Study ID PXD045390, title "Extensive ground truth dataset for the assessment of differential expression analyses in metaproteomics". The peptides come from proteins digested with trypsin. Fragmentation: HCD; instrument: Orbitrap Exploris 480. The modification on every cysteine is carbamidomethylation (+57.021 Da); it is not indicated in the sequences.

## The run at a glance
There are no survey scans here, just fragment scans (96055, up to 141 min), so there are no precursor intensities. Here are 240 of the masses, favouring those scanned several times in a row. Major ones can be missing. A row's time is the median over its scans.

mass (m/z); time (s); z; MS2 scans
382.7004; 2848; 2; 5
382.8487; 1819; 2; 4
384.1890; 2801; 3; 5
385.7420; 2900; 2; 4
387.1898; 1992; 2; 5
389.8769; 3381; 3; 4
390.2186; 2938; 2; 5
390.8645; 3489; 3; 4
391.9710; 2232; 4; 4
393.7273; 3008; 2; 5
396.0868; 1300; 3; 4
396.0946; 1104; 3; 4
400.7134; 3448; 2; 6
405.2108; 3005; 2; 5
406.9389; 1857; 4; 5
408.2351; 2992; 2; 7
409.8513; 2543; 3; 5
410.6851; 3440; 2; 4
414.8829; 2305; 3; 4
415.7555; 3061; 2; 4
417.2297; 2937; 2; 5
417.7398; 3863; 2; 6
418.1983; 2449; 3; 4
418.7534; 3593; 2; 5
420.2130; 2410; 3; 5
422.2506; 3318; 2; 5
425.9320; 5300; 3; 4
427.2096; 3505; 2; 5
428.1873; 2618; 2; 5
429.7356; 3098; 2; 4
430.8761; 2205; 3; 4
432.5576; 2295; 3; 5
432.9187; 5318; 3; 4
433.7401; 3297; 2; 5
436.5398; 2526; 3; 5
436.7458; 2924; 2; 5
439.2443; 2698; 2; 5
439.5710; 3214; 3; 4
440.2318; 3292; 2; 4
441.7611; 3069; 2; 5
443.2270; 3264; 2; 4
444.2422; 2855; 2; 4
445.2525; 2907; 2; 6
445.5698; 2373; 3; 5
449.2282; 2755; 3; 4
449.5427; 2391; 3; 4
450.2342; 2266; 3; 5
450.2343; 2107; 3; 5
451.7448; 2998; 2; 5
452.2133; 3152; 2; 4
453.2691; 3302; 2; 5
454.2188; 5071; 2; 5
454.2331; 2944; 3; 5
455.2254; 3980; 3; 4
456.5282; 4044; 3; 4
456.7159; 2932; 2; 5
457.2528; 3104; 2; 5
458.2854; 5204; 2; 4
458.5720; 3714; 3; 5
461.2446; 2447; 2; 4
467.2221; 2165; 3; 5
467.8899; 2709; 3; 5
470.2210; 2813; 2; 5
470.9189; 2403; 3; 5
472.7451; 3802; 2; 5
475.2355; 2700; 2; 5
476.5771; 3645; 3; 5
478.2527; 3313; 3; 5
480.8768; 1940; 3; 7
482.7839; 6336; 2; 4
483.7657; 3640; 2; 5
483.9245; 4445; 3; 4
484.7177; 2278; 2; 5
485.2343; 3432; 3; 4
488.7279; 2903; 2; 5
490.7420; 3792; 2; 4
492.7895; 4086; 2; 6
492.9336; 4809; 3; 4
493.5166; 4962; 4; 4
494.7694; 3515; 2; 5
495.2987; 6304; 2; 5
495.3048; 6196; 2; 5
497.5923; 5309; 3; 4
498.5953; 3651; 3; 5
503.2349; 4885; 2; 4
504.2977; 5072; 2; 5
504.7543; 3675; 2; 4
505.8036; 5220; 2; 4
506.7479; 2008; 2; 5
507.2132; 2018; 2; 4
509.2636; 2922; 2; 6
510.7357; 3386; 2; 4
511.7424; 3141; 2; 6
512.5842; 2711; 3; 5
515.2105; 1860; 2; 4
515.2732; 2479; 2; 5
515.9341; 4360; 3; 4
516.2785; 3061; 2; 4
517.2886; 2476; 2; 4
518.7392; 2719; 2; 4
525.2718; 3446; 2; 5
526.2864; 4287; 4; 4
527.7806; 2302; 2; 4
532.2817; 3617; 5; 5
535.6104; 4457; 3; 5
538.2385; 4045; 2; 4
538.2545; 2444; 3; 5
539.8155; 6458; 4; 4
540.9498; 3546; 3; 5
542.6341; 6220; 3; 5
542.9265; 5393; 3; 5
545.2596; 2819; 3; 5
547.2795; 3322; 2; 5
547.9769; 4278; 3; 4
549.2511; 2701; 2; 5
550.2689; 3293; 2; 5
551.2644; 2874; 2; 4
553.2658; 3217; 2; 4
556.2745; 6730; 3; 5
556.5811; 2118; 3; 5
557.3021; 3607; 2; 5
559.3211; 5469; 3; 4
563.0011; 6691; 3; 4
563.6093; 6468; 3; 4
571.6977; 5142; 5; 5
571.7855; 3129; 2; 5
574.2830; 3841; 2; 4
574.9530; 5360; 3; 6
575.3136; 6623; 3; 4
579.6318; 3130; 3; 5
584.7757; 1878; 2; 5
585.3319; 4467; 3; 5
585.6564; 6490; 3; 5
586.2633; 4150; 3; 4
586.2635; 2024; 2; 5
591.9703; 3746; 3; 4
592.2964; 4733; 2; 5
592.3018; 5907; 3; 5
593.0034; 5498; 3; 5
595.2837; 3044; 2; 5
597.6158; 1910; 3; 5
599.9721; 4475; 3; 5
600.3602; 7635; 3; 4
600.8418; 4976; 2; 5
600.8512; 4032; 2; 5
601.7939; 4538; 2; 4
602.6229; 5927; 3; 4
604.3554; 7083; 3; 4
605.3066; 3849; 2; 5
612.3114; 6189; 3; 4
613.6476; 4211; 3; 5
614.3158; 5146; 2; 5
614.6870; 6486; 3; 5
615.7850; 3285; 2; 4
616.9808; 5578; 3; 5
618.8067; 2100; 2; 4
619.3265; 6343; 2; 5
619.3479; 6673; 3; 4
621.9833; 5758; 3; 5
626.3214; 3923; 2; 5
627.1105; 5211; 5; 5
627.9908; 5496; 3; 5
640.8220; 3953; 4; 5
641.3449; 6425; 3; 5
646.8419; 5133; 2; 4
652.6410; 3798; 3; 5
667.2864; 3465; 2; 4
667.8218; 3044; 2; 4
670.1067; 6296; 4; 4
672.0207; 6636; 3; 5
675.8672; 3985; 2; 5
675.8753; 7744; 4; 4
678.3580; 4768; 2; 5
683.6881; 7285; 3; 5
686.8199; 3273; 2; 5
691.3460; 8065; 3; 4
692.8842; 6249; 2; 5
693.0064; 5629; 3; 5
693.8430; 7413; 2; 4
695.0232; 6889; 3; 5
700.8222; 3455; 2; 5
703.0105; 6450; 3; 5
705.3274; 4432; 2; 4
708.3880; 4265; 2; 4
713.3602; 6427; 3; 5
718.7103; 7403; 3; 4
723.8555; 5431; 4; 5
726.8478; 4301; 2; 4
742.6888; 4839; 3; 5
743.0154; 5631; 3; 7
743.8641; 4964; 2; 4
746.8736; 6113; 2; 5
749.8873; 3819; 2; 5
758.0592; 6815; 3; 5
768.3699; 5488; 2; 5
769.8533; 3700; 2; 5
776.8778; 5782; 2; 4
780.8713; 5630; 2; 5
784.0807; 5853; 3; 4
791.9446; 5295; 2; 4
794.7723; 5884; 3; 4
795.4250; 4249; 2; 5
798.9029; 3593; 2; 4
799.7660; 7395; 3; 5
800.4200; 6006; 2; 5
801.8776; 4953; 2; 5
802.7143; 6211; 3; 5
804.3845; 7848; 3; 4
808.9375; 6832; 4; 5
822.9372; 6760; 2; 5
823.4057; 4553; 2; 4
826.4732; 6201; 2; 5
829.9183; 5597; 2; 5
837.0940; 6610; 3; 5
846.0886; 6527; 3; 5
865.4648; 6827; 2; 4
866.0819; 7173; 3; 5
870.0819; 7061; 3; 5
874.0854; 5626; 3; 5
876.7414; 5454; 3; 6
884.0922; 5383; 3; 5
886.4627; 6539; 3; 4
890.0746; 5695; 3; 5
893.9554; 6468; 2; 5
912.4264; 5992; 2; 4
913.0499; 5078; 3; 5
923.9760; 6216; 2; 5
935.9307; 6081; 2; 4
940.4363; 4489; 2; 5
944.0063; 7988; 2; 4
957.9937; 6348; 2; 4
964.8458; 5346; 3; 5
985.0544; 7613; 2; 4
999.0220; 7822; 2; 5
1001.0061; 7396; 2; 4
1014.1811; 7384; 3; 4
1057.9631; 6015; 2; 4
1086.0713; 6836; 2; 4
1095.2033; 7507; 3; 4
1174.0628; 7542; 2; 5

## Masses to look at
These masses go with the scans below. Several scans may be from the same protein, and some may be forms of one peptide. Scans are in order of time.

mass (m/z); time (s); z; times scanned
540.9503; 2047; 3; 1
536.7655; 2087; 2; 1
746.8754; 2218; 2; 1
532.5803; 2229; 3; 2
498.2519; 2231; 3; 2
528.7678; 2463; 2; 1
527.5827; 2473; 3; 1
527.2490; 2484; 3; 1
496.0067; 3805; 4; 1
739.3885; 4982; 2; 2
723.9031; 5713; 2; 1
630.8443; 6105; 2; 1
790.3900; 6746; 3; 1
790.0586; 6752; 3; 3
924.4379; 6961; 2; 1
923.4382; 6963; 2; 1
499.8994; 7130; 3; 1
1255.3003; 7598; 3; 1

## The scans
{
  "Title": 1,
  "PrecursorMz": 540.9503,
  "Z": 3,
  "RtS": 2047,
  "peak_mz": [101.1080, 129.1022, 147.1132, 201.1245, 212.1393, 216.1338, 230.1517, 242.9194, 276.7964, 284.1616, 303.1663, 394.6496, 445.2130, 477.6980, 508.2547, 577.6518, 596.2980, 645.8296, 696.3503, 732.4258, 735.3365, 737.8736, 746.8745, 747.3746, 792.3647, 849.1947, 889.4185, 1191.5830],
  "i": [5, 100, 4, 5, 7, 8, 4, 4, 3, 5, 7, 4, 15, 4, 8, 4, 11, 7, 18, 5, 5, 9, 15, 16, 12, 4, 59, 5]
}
Assignment: KTTVSSKPGGCETIR, probability 99%
Protein: Uncharacterized protein (pRL90046, Q1M8L0, Rhizobium johnstonii)
Fragment assignments: a1 at 101.1080, internal-TV at 201.1245, b2-H2O at 212.1393, internal-SK at 216.1338, b2 at 230.1517, internal-SSK at 303.1663, y8(2+) at 445.2130, y11(2+) at 596.2980, y12(2+) at 645.8296, y13(2+) at 696.3503, b7 at 732.4258, y6 at 735.3365, y14-H2O(2+) at 737.8736, y14(2+) at 746.8745, y14(2+) M+1 at 747.3746, y7 at 792.3647, y8 at 889.4185, y11 at 1191.5830

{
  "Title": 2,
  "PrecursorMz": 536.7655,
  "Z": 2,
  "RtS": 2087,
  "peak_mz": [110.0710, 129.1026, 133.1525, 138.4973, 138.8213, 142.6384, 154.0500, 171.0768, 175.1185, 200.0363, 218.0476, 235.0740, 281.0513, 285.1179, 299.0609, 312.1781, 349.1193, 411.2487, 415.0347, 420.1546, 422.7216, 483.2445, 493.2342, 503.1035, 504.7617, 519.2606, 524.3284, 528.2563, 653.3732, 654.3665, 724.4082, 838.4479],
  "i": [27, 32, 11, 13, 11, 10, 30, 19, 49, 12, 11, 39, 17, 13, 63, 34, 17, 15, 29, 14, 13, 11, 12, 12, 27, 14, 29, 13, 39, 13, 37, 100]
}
Assignment: SM[Oxidation]NAEIVHR, probability 99%
Protein: Arc family transcriptional regulator (RL3951, Q1MC90, Rhizobium johnstonii)
Fragment assignments: imm H at 110.0710, b2-CH4SO at 171.0768, y1 at 175.1185, b2 at 235.0740, b3-CH4SO at 285.1179, y2 at 312.1781, b3 at 349.1193, y3 at 411.2487, b4 at 420.1546, precursor-CH4SO(2+) at 504.7617, y4 at 524.3284, precursor-NH3(2+) at 528.2563, y5 at 653.3732, y6 at 724.4082, y7 at 838.4479

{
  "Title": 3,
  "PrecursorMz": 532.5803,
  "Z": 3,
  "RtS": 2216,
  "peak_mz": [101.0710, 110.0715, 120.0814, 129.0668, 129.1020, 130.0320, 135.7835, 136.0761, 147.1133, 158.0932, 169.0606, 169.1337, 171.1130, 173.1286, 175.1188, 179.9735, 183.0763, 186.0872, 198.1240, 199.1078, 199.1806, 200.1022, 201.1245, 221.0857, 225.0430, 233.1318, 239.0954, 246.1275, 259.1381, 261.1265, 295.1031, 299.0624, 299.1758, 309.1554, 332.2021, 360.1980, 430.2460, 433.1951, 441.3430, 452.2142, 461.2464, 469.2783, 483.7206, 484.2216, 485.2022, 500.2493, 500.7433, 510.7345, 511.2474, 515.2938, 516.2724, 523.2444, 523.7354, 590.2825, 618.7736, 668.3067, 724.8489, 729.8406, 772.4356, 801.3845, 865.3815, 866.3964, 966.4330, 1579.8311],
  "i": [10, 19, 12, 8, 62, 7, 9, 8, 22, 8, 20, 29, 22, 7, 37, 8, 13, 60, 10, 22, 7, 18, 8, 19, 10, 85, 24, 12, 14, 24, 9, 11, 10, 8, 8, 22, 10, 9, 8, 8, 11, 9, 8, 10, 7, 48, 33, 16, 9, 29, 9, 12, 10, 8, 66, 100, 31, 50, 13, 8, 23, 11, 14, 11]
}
Assignment: M[Oxidation]LVTDRDCQTGGAR, probability 99%
Protein: Uncharacterized protein (pRL90046, Q1M8L0, Rhizobium johnstonii)
Fragment assignments: imm Q at 101.0710, y1-NH3 at 158.0932, y1 at 175.1188, internal-GGA at 186.0872, a2 at 233.1318, b2 at 261.1265, a3 at 332.2021, b3 at 360.1980, b4 at 461.2464, y9(2+) at 510.7345, precursor-CH4SO(3+) at 511.2474, b10(2+) at 618.7736, y12(2+) at 668.3067, y13(2+) at 724.8489

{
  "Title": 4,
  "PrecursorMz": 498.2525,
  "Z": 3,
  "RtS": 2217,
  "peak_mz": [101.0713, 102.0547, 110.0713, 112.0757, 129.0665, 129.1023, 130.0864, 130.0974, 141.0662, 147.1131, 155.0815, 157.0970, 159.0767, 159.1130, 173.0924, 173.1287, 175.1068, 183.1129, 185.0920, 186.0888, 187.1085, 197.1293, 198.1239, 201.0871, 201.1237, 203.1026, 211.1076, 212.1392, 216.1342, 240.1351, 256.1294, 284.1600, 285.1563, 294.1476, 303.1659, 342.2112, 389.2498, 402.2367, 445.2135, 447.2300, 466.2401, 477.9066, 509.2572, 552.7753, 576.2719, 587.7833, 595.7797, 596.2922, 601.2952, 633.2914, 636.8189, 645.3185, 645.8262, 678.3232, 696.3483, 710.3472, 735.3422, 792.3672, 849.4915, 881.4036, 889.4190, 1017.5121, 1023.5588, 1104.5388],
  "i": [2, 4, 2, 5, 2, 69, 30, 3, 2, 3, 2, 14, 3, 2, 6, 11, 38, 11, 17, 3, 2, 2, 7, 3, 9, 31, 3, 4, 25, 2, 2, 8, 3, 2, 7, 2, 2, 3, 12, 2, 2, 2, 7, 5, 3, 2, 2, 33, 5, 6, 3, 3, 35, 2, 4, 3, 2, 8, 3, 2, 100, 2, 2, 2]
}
Compared with scan 1, this peptide measures about 128.09 Da lighter. The peaks in common include scan 1's y6, y7, y8, y8(2+), y11(2+), y12(2+) and y13(2+).
Assignment: TTVSSKPGGCETIR, probability 99%
Protein: Uncharacterized protein (pRL90046, Q1M8L0, Rhizobium johnstonii)
Fragment assignments: imm E at 102.0547, internal-PG at 155.0815, internal-VS-CO at 159.1130, internal-TV-CO at 173.1287, a2 at 175.1068, internal-TV-H2O at 183.1129, b2-H2O at 185.0920, internal-VS at 187.1085, internal-SK-H2O at 198.1239, internal-TV at 201.1237, b2 at 203.1026, internal-SK at 216.1342, b3-H2O at 284.1600, internal-SSK-H2O at 285.1563, internal-SSK at 303.1659, y3 at 389.2498, internal-VSSK at 402.2367, y8(2+) at 445.2135, y9(2+) at 509.2572, y10(2+) at 552.7753, y11-NH3(2+) at 587.7833, y11(2+) at 596.2922, y12-H2O(2+) at 636.8189, y12(2+) at 645.8262, y5 at 678.3232, y13(2+) at 696.3483, y6 at 735.3422, y7 at 792.3672, y8 at 889.4190, y9 at 1017.5121, y10 at 1104.5388

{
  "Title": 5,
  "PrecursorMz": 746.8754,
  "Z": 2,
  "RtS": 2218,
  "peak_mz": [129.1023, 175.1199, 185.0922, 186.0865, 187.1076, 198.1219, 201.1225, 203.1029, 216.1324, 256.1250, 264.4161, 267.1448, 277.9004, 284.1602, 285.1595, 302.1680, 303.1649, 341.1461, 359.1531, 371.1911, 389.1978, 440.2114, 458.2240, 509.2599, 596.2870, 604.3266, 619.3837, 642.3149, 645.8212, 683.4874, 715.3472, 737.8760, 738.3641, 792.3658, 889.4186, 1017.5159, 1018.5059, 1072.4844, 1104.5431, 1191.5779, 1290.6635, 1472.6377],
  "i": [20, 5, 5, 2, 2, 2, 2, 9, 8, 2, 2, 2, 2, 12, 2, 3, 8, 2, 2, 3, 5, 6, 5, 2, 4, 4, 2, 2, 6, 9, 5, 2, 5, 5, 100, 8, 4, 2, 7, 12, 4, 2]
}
Same neutral mass as scan 4, in a different charge state and at about the same time. Recurring here: that scan's b2, y7, y8, y9, y9(2+), y10, y11(2+) and y12(2+).
Assignment: TTVSSKPGGCETIR, probability 99%
Protein: Uncharacterized protein (pRL90046, Q1M8L0, Rhizobium johnstonii)
Fragment assignments: y1 at 175.1199, b2-H2O at 185.0922, internal-VS at 187.1076, internal-SK-H2O at 198.1219, internal-TV at 201.1225, b2 at 203.1029, internal-SK at 216.1324, b3-H2O at 284.1602, b3 at 302.1680, internal-SSK at 303.1649, b4-H2O at 371.1911, b4 at 389.1978, b5-H2O at 458.2240, y9(2+) at 509.2599, y11(2+) at 596.2870, b6 at 604.3266, y12(2+) at 645.8212, precursor-H2O(2+) at 737.8760, precursor-NH3(2+) at 738.3641, y7 at 792.3658, y8 at 889.4186, y9 at 1017.5159, y10 at 1104.5431, y11 at 1191.5779, y12 at 1290.6635

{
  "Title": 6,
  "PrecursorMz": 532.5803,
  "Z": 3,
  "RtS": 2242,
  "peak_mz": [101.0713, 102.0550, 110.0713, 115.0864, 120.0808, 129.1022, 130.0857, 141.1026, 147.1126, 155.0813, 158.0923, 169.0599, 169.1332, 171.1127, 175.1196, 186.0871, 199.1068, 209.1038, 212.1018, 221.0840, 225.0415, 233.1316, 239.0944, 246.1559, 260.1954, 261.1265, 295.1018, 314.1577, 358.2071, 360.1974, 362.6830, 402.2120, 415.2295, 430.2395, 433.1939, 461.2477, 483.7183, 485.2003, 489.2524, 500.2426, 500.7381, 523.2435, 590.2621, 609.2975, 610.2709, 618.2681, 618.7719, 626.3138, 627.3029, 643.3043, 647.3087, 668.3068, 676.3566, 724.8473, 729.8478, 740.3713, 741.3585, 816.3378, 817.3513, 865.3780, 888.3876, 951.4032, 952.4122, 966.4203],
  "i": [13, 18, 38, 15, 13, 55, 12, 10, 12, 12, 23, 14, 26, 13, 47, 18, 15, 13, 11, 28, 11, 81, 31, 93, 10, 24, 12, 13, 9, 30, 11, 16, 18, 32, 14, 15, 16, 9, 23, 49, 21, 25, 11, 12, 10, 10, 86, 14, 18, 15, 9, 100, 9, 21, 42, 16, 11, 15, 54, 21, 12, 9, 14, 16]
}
Same precursor as scan 3 and at about the same time. Shared peaks include scan 3's b2, b3, b4, b10(2+), y1, y12(2+) and y13(2+).
Assignment: M[Oxidation]LVTDRDCQTGGAR, probability 99%
Protein: Uncharacterized protein (pRL90046, Q1M8L0, Rhizobium johnstonii)
Fragment assignments: imm Q at 101.0713, y1-NH3 at 158.0923, y1 at 175.1196, internal-GGA at 186.0871, a2 at 233.1316, y2 at 246.1559, b2 at 261.1265, b3 at 360.1974, b4 at 461.2477, b10(2+) at 618.7719, y12(2+) at 668.3068, y13(2+) at 724.8473

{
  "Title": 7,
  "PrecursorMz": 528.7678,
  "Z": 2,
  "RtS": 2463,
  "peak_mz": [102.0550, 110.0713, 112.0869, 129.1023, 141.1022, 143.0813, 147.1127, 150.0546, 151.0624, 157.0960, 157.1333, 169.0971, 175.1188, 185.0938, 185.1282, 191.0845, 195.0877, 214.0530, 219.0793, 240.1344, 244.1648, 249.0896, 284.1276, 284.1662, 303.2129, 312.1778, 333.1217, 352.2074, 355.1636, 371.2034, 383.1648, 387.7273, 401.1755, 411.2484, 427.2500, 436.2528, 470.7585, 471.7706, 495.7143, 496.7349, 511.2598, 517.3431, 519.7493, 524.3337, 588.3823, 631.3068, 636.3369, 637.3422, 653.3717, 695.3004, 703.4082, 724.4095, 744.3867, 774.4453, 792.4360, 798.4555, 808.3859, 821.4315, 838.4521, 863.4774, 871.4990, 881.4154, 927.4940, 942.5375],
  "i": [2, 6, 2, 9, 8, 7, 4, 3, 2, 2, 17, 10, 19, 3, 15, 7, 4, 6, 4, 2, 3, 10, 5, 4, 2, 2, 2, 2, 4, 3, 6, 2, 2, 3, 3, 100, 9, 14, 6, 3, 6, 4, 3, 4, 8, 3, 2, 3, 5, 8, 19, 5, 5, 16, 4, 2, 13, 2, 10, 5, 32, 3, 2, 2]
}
Compared with scan 2, this peptide measures about 16.00 Da lighter. The peaks in common include that scan's y1, y2, y3, y4, y5, y6 and y7. Moved by the same mass: scan 2's b2 to 219.0793, b3 to 333.1217.
Assignment: SMNAEIVHR, probability 90%
Protein: Arc family transcriptional regulator (RL3951, Q1MC90, Rhizobium johnstonii)
Fragment assignments: imm E at 102.0550, imm H at 110.0713, imm R-NH3 at 112.0869, y1 at 175.1188, a2 at 191.0845, b2 at 219.0793, y2 at 312.1778, b3 at 333.1217, y3 at 411.2484, y4 at 524.3337, y5 at 653.3717, y6 at 724.4095, y7-NH3 at 821.4315, y7 at 838.4521

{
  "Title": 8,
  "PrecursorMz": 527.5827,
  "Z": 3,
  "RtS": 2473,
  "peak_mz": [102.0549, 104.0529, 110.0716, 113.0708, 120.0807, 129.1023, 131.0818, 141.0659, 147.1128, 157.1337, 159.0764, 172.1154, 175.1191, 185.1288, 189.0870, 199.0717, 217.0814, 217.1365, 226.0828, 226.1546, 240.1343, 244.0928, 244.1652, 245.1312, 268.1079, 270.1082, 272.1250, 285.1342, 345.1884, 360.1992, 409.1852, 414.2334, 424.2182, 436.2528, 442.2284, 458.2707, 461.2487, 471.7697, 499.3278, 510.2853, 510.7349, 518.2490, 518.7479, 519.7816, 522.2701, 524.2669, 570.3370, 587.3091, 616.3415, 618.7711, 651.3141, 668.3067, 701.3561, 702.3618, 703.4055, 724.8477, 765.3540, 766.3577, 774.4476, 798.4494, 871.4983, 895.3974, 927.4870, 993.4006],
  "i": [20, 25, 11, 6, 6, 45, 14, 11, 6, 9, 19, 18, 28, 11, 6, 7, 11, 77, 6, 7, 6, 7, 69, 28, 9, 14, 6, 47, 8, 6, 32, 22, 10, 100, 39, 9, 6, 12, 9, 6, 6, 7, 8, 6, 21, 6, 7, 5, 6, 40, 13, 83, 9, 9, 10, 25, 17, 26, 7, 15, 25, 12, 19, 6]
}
Assignment: MLVTDRDCQTGGAR at M+1, probability 99%
Protein: Uncharacterized protein (pRL90046, Q1M8L0, Rhizobium johnstonii)
Fragment assignments: imm M at 104.0529, y1 at 175.1191, a2 at 217.1365, b2 at 245.1312, y4 at 360.1992, y5 at 461.2487, y9(2+) at 510.7349, y11(2+) at 618.7711, y12(2+) at 668.3067, y13(2+) at 724.8477

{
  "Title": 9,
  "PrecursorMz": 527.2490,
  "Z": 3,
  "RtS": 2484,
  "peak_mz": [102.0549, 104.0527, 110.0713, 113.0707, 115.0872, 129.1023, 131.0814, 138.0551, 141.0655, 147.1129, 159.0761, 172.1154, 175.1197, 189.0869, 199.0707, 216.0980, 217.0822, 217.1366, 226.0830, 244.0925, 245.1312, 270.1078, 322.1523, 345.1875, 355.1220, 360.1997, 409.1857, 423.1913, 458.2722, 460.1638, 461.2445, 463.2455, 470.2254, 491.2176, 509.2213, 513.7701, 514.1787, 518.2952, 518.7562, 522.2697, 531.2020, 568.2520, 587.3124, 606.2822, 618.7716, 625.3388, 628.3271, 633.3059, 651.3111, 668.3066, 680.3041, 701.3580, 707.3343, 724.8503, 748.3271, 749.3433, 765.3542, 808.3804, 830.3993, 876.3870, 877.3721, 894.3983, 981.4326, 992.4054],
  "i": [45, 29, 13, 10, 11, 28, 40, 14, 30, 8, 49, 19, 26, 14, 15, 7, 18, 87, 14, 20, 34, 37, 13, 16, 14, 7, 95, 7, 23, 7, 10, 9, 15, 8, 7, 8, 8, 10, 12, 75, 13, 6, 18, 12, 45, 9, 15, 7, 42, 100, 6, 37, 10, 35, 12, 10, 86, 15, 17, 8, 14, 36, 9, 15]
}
Compared with scan 3, this peptide measures about 15.99 Da lighter. Recurring here: scan 3's y1, y12(2+) and y13(2+). Moved by the same mass: scan 3's b2 to 245.1312.
Assignment: MLVTDRDCQTGGAR, probability 99%
Protein: Uncharacterized protein (pRL90046, Q1M8L0, Rhizobium johnstonii)
Fragment assignments: imm M at 104.0527, y1 at 175.1197, internal-TGG at 216.0980, a2 at 217.1366, b2 at 245.1312, y4 at 360.1997, y5 at 461.2445, y10(2+) at 568.2520, y11(2+) at 618.7716, y12(2+) at 668.3066, y13(2+) at 724.8503, y7 at 749.3433
Apparently also in the isolation window: ASENELSM[Oxidation]R, charge 2, m/z 526.74; its peaks: b2 at 159.0761, y2 at 322.1523, y3 at 409.1857, y4 at 522.2697, b5 at 531.2020, y5 at 651.3111, y6 at 765.3542, y7 at 894.3983, y8 at 981.4326

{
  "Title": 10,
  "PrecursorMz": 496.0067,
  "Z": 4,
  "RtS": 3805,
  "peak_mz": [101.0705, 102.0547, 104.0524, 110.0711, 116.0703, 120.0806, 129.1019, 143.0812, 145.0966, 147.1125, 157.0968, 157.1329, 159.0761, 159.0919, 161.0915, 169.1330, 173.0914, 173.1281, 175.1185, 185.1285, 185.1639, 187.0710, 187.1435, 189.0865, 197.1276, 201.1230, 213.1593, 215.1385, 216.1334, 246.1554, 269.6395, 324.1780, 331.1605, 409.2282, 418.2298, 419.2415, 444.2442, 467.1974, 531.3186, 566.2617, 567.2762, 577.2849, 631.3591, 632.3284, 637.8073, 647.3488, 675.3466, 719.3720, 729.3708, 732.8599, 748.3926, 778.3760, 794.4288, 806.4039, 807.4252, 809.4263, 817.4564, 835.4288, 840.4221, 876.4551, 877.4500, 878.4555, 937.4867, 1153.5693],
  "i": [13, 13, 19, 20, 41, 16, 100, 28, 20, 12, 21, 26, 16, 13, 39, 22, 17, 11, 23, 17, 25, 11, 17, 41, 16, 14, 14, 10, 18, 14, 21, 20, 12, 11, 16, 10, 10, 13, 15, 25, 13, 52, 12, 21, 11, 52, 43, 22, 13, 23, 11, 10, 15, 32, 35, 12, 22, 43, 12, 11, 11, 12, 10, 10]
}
Assignment: STISKDPVSEQDKFMLR, probability 99%
Protein: Arc family transcriptional regulator (RL3951, Q1MC90, Rhizobium johnstonii)
Fragment assignments: imm Q at 101.0705, imm E at 102.0547, imm M at 104.0524, imm F at 120.0806, a2 at 161.0915, y1 at 175.1185, b2 at 189.0865, internal-SKD at 331.1605, y3 at 419.2415, internal-ISKD at 444.2442, y9(2+) at 577.2849, b6 at 632.3284, y11(2+) at 675.3466, b7 at 729.3708, y12(2+) at 732.8599, y6 at 809.4263, y14(2+) at 840.4221, y7 at 937.4867, y9 at 1153.5693
Apparently also in the isolation window: GSHNAVLSGMLAAEK, charge 3, m/z 495.59; its peaks: y1 at 147.1125, y4 at 418.2298, b5 at 467.1974, y7 at 719.3720, y8 at 806.4039

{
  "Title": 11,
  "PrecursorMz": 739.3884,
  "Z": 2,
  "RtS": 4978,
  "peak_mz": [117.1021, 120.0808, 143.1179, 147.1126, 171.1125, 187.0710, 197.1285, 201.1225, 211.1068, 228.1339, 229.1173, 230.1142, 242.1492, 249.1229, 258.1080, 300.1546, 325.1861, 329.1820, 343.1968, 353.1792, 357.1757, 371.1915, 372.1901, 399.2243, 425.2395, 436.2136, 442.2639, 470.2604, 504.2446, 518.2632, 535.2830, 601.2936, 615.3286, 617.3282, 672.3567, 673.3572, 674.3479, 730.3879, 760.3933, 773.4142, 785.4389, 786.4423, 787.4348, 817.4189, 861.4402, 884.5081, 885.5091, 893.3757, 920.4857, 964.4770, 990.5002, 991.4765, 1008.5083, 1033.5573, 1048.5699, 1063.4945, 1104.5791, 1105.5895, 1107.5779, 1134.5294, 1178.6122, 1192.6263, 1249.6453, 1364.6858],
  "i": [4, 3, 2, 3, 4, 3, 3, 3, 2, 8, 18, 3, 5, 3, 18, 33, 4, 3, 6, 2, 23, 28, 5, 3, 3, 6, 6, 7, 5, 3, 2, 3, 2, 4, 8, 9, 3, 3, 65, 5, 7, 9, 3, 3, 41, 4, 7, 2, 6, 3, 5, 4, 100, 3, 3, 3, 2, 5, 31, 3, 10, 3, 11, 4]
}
Assignment: IDAAVFTPQVSSSR, probability 99%
Protein: Arc family transcriptional regulator (RL3951, Q1MC90, Rhizobium johnstonii)
Fragment assignments: imm F at 120.0808, internal-AV-CO at 143.1179, internal-AV at 171.1125, internal-DA at 187.0710, a2 at 201.1225, b2-H2O at 211.1068, internal-QV at 228.1339, b2 at 229.1173, internal-AAV at 242.1492, internal-FT at 249.1229, internal-DAA at 258.1080, b3 at 300.1546, internal-PQV at 325.1861, a4 at 343.1968, b4-H2O at 353.1792, internal-DAAV at 357.1757, b4 at 371.1915, y7-NH3(2+) at 372.1901, y4 at 436.2136, a5 at 442.2639, b5 at 470.2604, y5 at 535.2830, b6 at 617.3282, y7 at 760.3933, y8 at 861.4402, y9-H2O at 990.5002, y9-NH3 at 991.4765, y9 at 1008.5083, y10 at 1107.5779, y11 at 1178.6122, y12 at 1249.6453, y13 at 1364.6858

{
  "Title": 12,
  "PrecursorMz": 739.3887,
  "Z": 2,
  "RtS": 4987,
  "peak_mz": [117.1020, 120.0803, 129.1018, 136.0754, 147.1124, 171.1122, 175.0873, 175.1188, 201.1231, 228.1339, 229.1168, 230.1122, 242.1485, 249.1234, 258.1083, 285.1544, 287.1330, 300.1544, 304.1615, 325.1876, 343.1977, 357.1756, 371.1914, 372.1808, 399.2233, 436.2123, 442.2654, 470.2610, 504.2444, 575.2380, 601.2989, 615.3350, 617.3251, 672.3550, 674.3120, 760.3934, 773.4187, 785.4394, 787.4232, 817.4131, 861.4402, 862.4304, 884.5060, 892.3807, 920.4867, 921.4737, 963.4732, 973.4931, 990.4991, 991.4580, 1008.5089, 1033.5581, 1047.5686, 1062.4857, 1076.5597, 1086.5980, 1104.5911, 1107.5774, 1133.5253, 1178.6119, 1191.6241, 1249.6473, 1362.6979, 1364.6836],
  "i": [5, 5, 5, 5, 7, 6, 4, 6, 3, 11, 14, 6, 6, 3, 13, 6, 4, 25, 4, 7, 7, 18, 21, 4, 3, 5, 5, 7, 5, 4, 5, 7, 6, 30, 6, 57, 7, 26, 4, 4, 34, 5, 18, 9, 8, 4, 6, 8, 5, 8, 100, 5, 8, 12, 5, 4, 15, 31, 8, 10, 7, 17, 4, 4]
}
Same precursor as scan 11 and at about the same time. Recurring here: that scan's y4, y7, y8, y9, y10, y11, y12 and y13.
Assignment: IDAAVFTPQVSSSR, probability 99%
Protein: Arc family transcriptional regulator (RL3951, Q1MC90, Rhizobium johnstonii)
Fragment assignments: imm F at 120.0803, y1 at 175.1188, a2 at 201.1231, internal-QV at 228.1339, b2 at 229.1168, internal-AAV at 242.1485, internal-FT at 249.1234, internal-DAA at 258.1083, b3 at 300.1544, internal-PQV at 325.1876, a4 at 343.1977, internal-DAAV at 357.1756, b4 at 371.1914, y4 at 436.2123, a5 at 442.2654, b5 at 470.2610, b6 at 617.3251, y7 at 760.3934, y8 at 861.4402, y9-H2O at 990.4991, y9 at 1008.5089, y10 at 1107.5774, y11 at 1178.6119, y12 at 1249.6473, y13 at 1364.6836
Apparently also in the isolation window: LGNSGYVLGPELEK, charge 2, m/z 738.40; its peaks: y1 at 147.1124, b2 at 171.1122, b3 at 285.1544, y5 at 615.3350, y6 at 672.3550, y7 at 785.4394, y8 at 884.5060, y9 at 1047.5686, y10 at 1104.5911, y11 at 1191.6241

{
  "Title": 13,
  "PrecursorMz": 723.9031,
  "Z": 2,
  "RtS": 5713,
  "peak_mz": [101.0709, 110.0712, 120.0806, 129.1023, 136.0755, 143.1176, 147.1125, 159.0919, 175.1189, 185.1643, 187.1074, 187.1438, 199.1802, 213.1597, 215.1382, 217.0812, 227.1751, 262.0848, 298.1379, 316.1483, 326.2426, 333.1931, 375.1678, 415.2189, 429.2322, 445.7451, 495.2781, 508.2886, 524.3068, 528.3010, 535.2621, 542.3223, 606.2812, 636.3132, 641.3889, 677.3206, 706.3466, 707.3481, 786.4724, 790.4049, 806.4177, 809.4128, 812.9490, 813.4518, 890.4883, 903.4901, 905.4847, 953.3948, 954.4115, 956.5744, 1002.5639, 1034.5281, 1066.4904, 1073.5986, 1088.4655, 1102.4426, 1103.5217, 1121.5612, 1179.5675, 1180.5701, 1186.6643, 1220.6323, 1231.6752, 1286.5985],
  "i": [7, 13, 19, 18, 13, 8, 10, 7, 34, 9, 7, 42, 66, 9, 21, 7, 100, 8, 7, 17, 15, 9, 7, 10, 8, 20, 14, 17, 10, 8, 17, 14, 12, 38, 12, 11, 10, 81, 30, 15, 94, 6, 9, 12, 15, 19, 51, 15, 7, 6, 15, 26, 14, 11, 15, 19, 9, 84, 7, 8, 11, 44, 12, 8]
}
Assignment: LLVSEVVATSCLR, probability 99%
Protein: Uncharacterized protein (pRL90046, Q1M8L0, Rhizobium johnstonii)
Fragment assignments: y1 at 175.1189, internal-LV-CO at 185.1643, internal-VS at 187.1074, a2 at 199.1802, internal-LV at 213.1597, internal-SE at 217.0812, b2 at 227.1751, internal-VSE-H2O at 298.1379, internal-VSE at 316.1483, b3 at 326.2426, internal-VSEV at 415.2189, internal-LVSE at 429.2322, b5-H2O at 524.3068, y4 at 535.2621, b5 at 542.3223, y5 at 636.3132, b6 at 641.3889, y6 at 707.3481, y7 at 806.4177, y8 at 905.4847, y9 at 1034.5281, y10 at 1121.5612, y11 at 1220.6323

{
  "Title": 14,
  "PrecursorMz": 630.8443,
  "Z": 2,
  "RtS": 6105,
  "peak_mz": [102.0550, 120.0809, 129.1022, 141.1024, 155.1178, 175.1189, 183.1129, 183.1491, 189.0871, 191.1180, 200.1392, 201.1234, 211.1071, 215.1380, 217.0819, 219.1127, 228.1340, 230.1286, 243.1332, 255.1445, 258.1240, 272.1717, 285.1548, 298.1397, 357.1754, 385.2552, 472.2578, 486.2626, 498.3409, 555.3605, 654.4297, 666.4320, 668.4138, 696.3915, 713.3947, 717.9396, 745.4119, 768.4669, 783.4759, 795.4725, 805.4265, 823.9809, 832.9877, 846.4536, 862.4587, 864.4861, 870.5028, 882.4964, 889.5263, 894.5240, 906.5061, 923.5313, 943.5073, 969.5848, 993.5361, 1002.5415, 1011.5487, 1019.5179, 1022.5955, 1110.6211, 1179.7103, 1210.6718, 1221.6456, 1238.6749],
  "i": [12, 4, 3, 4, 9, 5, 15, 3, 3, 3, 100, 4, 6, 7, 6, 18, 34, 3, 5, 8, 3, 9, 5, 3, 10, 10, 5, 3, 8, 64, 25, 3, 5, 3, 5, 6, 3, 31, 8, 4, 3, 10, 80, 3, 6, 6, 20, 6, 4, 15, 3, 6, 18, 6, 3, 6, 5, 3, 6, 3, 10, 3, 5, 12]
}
Assignment: FAVPTLGEIEGK, probability 60%
Protein: Uncharacterized protein (pRL90046, Q1M8L0, Rhizobium johnstonii), if the peptide is right
Fragment assignments: imm E at 102.0550, imm F at 120.0809, y1-H2O at 129.1022, a2 at 191.1180, b2 at 219.1127, y9(2+) at 472.2578, y7 at 745.4119, y8 at 846.4536, y9 at 943.5073
Apparently also in the isolation window: NLETVRPIVSEVGLLPR, charge 3, m/z 631.37; its peaks: y1 at 175.1189, b2 at 228.1340, y2 at 272.1717, b3 at 357.1754, y3 at 385.2552, y4 at 498.3409, y5 at 555.3605, y6 at 654.4297, b6 at 713.3947, y7 at 783.4759, y8 at 870.5028, b8 at 923.5313, b9 at 1022.5955, y11 at 1179.7103, b11 at 1238.6749

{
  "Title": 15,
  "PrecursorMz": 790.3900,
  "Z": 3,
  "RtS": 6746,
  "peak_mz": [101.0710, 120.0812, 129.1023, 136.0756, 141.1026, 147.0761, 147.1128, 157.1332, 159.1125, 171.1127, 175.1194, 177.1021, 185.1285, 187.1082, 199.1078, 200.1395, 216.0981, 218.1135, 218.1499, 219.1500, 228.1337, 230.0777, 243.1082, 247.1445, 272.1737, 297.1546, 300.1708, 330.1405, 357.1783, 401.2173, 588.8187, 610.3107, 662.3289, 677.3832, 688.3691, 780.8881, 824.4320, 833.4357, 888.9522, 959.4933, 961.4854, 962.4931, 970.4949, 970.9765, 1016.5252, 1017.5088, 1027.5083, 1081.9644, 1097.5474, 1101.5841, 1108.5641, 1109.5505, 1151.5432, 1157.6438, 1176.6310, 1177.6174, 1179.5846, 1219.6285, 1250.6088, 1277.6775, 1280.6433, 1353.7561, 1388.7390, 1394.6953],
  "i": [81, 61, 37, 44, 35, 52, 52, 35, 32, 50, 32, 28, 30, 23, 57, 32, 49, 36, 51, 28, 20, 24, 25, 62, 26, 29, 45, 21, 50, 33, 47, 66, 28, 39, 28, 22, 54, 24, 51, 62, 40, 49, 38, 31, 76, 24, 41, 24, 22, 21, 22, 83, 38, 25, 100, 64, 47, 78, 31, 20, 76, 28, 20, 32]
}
Assignment: VSQNYEASTSTVNHFLQMLAK at M+1, probability 90%
Protein: Arc family transcriptional regulator (RL3951, Q1MC90, Rhizobium johnstonii)
Fragment assignments: imm Q at 101.0710, imm F at 120.0812, y1-H2O at 129.1023, imm Y at 136.0756, y1 at 147.1128, a2 at 159.1125, b2 at 187.1082, y2-H2O at 200.1395, y2 at 218.1499, b3-H2O at 297.1546, internal-SQN at 330.1405, y15(2+) at 824.4320, y16(2+) at 888.9522, y17-H2O(2+) at 961.4854, y17(2+) at 970.4949, y18(2+) at 1027.5083, y9 at 1101.5841, y12 at 1388.7390

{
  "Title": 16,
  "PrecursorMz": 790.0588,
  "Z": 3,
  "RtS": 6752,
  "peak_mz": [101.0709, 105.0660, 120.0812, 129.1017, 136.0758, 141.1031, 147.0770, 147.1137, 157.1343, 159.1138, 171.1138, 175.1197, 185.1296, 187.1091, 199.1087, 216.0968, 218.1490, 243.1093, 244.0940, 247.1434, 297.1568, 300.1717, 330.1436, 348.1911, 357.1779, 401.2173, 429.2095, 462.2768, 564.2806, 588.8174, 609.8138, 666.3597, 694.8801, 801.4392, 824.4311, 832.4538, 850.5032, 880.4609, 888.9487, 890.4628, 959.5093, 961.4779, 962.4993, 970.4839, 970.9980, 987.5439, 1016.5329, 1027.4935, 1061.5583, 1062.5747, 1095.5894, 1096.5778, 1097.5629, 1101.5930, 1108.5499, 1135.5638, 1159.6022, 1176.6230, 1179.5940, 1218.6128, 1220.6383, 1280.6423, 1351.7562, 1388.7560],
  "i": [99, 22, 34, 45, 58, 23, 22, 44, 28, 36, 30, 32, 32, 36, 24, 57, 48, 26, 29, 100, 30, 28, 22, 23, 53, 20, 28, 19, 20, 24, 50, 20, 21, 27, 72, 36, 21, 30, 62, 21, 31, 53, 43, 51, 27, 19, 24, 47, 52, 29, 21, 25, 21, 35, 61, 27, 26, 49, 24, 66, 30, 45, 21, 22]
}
Assignment: VSQNYEASTSTVNHFLQMLAK, probability 99%
Protein: Arc family transcriptional regulator (RL3951, Q1MC90, Rhizobium johnstonii)
Fragment assignments: imm Q at 101.0709, imm F at 120.0812, y1-H2O at 129.1017, imm Y at 136.0758, y1 at 147.1137, a2 at 159.1138, b2 at 187.1091, y2 at 218.1490, b3-H2O at 297.1568, internal-SQN at 330.1436, a4 at 401.2173, b4 at 429.2095, y4 at 462.2768, y12(2+) at 694.8801, y15(2+) at 824.4311, y16(2+) at 888.9487, y17-H2O(2+) at 961.4779, y17(2+) at 970.4839, y8 at 987.5439, y18(2+) at 1027.4935, y9 at 1101.5930, y12 at 1388.7560

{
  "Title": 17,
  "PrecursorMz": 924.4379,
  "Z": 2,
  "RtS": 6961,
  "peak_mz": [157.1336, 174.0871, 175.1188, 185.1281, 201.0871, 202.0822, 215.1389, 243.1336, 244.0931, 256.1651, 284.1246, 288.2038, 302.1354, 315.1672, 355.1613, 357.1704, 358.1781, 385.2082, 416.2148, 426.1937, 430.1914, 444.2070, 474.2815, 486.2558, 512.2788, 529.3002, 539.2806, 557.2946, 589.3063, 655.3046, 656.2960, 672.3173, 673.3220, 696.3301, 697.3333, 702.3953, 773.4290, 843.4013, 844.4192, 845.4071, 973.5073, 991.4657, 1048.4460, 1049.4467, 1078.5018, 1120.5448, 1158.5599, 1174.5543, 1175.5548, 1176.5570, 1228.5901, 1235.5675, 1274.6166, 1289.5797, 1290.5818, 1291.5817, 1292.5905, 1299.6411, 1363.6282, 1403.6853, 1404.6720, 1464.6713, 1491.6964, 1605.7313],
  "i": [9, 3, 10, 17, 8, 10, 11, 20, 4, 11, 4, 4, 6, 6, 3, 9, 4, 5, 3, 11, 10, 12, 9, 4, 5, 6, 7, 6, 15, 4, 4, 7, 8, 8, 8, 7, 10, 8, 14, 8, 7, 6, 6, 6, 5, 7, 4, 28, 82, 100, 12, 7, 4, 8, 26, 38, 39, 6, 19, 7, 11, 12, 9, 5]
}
Assignment: LENSLDPSFFGSEFTR at M+2, probability 99%
Protein: Arc family transcriptional regulator (RL3951, Q1MC90, Rhizobium johnstonii)
Fragment assignments: y1 at 175.1188, a2 at 215.1389, b2 at 243.1336, b3 at 357.1704, a4 at 416.2148, b4-H2O at 426.1937, b4 at 444.2070, a5 at 529.3002, b5-H2O at 539.2806, b5 at 557.2946, b6 at 672.3173, b6 M+1 at 673.3220, y6 at 696.3301, y6 M+1 at 697.3333, y7 at 843.4013, y10 at 1174.5543, y10 M+1 at 1175.5548, y10 M+2 at 1176.5570, y11 at 1289.5797, y11 M+1 at 1290.5818, y11 M+2 at 1291.5817, y11 M+3 at 1292.5905

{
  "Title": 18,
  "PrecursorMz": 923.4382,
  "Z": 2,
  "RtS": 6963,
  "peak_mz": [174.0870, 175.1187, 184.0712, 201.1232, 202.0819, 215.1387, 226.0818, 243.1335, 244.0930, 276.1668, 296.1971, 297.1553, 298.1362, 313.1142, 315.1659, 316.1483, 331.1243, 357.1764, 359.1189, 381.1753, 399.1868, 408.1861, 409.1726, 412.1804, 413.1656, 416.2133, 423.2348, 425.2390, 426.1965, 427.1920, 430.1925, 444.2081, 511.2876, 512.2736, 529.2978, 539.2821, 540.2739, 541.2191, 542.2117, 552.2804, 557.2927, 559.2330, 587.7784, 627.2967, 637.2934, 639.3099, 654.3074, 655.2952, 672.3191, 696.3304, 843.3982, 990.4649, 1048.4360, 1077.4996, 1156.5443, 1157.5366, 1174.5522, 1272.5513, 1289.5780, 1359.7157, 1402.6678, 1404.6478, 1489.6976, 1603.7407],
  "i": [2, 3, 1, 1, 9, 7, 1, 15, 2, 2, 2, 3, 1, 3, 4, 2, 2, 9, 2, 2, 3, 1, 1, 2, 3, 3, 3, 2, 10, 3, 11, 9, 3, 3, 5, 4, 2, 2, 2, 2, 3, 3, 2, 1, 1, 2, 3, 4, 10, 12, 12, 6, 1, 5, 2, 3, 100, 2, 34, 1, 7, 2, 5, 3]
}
Assignment: LENSLDPSFFGSEFTR, probability 99%
Protein: Arc family transcriptional regulator (RL3951, Q1MC90, Rhizobium johnstonii)
Fragment assignments: internal-NS-CO at 174.0870, y1 at 175.1187, internal-NS-H2O at 184.0712, internal-SL at 201.1232, internal-NS at 202.0819, a2 at 215.1387, internal-EN-H2O at 226.0818, b2 at 243.1335, internal-EN at 244.0930, y2 at 276.1668, internal-NSL-H2O at 297.1553, internal-ENS-H2O at 313.1142, internal-NSL at 315.1659, internal-SLD at 316.1483, internal-ENS at 331.1243, b3 at 357.1764, a4 at 416.2133, y3 at 423.2348, b4-H2O at 426.1965, internal-NSLD at 430.1925, b4 at 444.2081, a5 at 529.2978, b5-H2O at 539.2821, y4 at 552.2804, b5 at 557.2927, y10(2+) at 587.7784, y5 at 639.3099, b6-H2O at 654.3074, b6-NH3 at 655.2952, b6 at 672.3191, y6 at 696.3304, y7 at 843.3982, y8 at 990.4649, y9 at 1077.4996, y10-H2O at 1156.5443, y10 at 1174.5522, y11-NH3 at 1272.5513, y11 at 1289.5780, y12 at 1402.6678, y13 at 1489.6976, y14 at 1603.7407

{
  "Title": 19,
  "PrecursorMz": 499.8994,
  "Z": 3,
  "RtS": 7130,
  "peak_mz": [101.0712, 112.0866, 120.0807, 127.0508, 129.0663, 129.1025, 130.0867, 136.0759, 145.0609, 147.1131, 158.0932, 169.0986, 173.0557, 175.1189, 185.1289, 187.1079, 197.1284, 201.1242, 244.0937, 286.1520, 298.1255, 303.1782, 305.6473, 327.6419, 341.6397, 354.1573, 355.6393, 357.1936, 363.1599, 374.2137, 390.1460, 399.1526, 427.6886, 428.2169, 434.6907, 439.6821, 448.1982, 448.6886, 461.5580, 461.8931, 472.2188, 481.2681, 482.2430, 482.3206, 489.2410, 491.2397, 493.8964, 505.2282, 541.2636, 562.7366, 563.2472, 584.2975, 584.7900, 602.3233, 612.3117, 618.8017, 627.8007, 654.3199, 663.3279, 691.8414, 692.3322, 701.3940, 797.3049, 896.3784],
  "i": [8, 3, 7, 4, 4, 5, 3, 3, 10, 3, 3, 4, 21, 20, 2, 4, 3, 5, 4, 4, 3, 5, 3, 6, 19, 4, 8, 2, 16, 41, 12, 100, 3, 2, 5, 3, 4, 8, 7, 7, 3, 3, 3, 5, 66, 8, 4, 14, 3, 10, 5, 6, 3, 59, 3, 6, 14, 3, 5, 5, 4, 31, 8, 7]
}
Assignment: unknown

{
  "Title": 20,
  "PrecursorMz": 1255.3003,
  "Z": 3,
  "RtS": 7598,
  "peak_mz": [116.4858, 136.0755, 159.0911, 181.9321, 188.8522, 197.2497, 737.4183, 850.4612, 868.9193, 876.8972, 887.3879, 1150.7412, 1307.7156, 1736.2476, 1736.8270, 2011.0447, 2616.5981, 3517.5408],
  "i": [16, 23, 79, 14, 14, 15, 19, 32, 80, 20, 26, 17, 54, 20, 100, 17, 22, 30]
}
Assignment: no reliable match

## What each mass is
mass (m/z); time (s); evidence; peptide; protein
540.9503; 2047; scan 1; KTTVSSKPGGCETIR; Uncharacterized protein (Q1M8L0)
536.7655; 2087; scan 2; SM[Oxidation]NAEIVHR; Arc family transcriptional regulator (Q1MC90)
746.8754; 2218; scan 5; TTVSSKPGGCETIR; Uncharacterized protein (Q1M8L0)
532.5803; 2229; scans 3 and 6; M[Oxidation]LVTDRDCQTGGAR; Uncharacterized protein (Q1M8L0)
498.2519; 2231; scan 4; TTVSSKPGGCETIR; Uncharacterized protein (Q1M8L0)
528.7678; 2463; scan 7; SMNAEIVHR; Arc family transcriptional regulator (Q1MC90)
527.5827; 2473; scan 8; MLVTDRDCQTGGAR at M+1; Uncharacterized protein (Q1M8L0)
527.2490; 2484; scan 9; MLVTDRDCQTGGAR; Uncharacterized protein (Q1M8L0)
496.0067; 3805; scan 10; STISKDPVSEQDKFMLR; Arc family transcriptional regulator (Q1MC90)
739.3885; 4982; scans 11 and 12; IDAAVFTPQVSSSR; Arc family transcriptional regulator (Q1MC90)
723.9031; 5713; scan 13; LLVSEVVATSCLR; Uncharacterized protein (Q1M8L0)
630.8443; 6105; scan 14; FAVPTLGEIEGK (uncertain); Uncharacterized protein (Q1M8L0), if the peptide is right
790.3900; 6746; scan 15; VSQNYEASTSTVNHFLQMLAK at M+1; Arc family transcriptional regulator (Q1MC90)
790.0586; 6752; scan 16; VSQNYEASTSTVNHFLQMLAK; Arc family transcriptional regulator (Q1MC90)
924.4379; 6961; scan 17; LENSLDPSFFGSEFTR at M+2; Arc family transcriptional regulator (Q1MC90)
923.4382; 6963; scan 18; LENSLDPSFFGSEFTR; Arc family transcriptional regulator (Q1MC90)
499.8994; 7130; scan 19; unknown; -
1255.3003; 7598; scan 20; unknown; -

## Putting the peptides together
- Scans 1, 3, 4, 5, 6, 8, 9 and 13: 4 peptides of Uncharacterized protein (pRL90046, Q1M8L0, Rhizobium johnstonii). These scans cover residues 1-14, 27-39 and 96-110 of its 121 residues. Scan 14 may belong here too.
- Scans 2, 7, 10, 11, 12, 15, 16, 17 and 18: 5 peptides of Arc family transcriptional regulator (RL3951, Q1MC90, Rhizobium johnstonii). These scans cover residues 4-20, 39-84 and 122-135 of its 159 residues.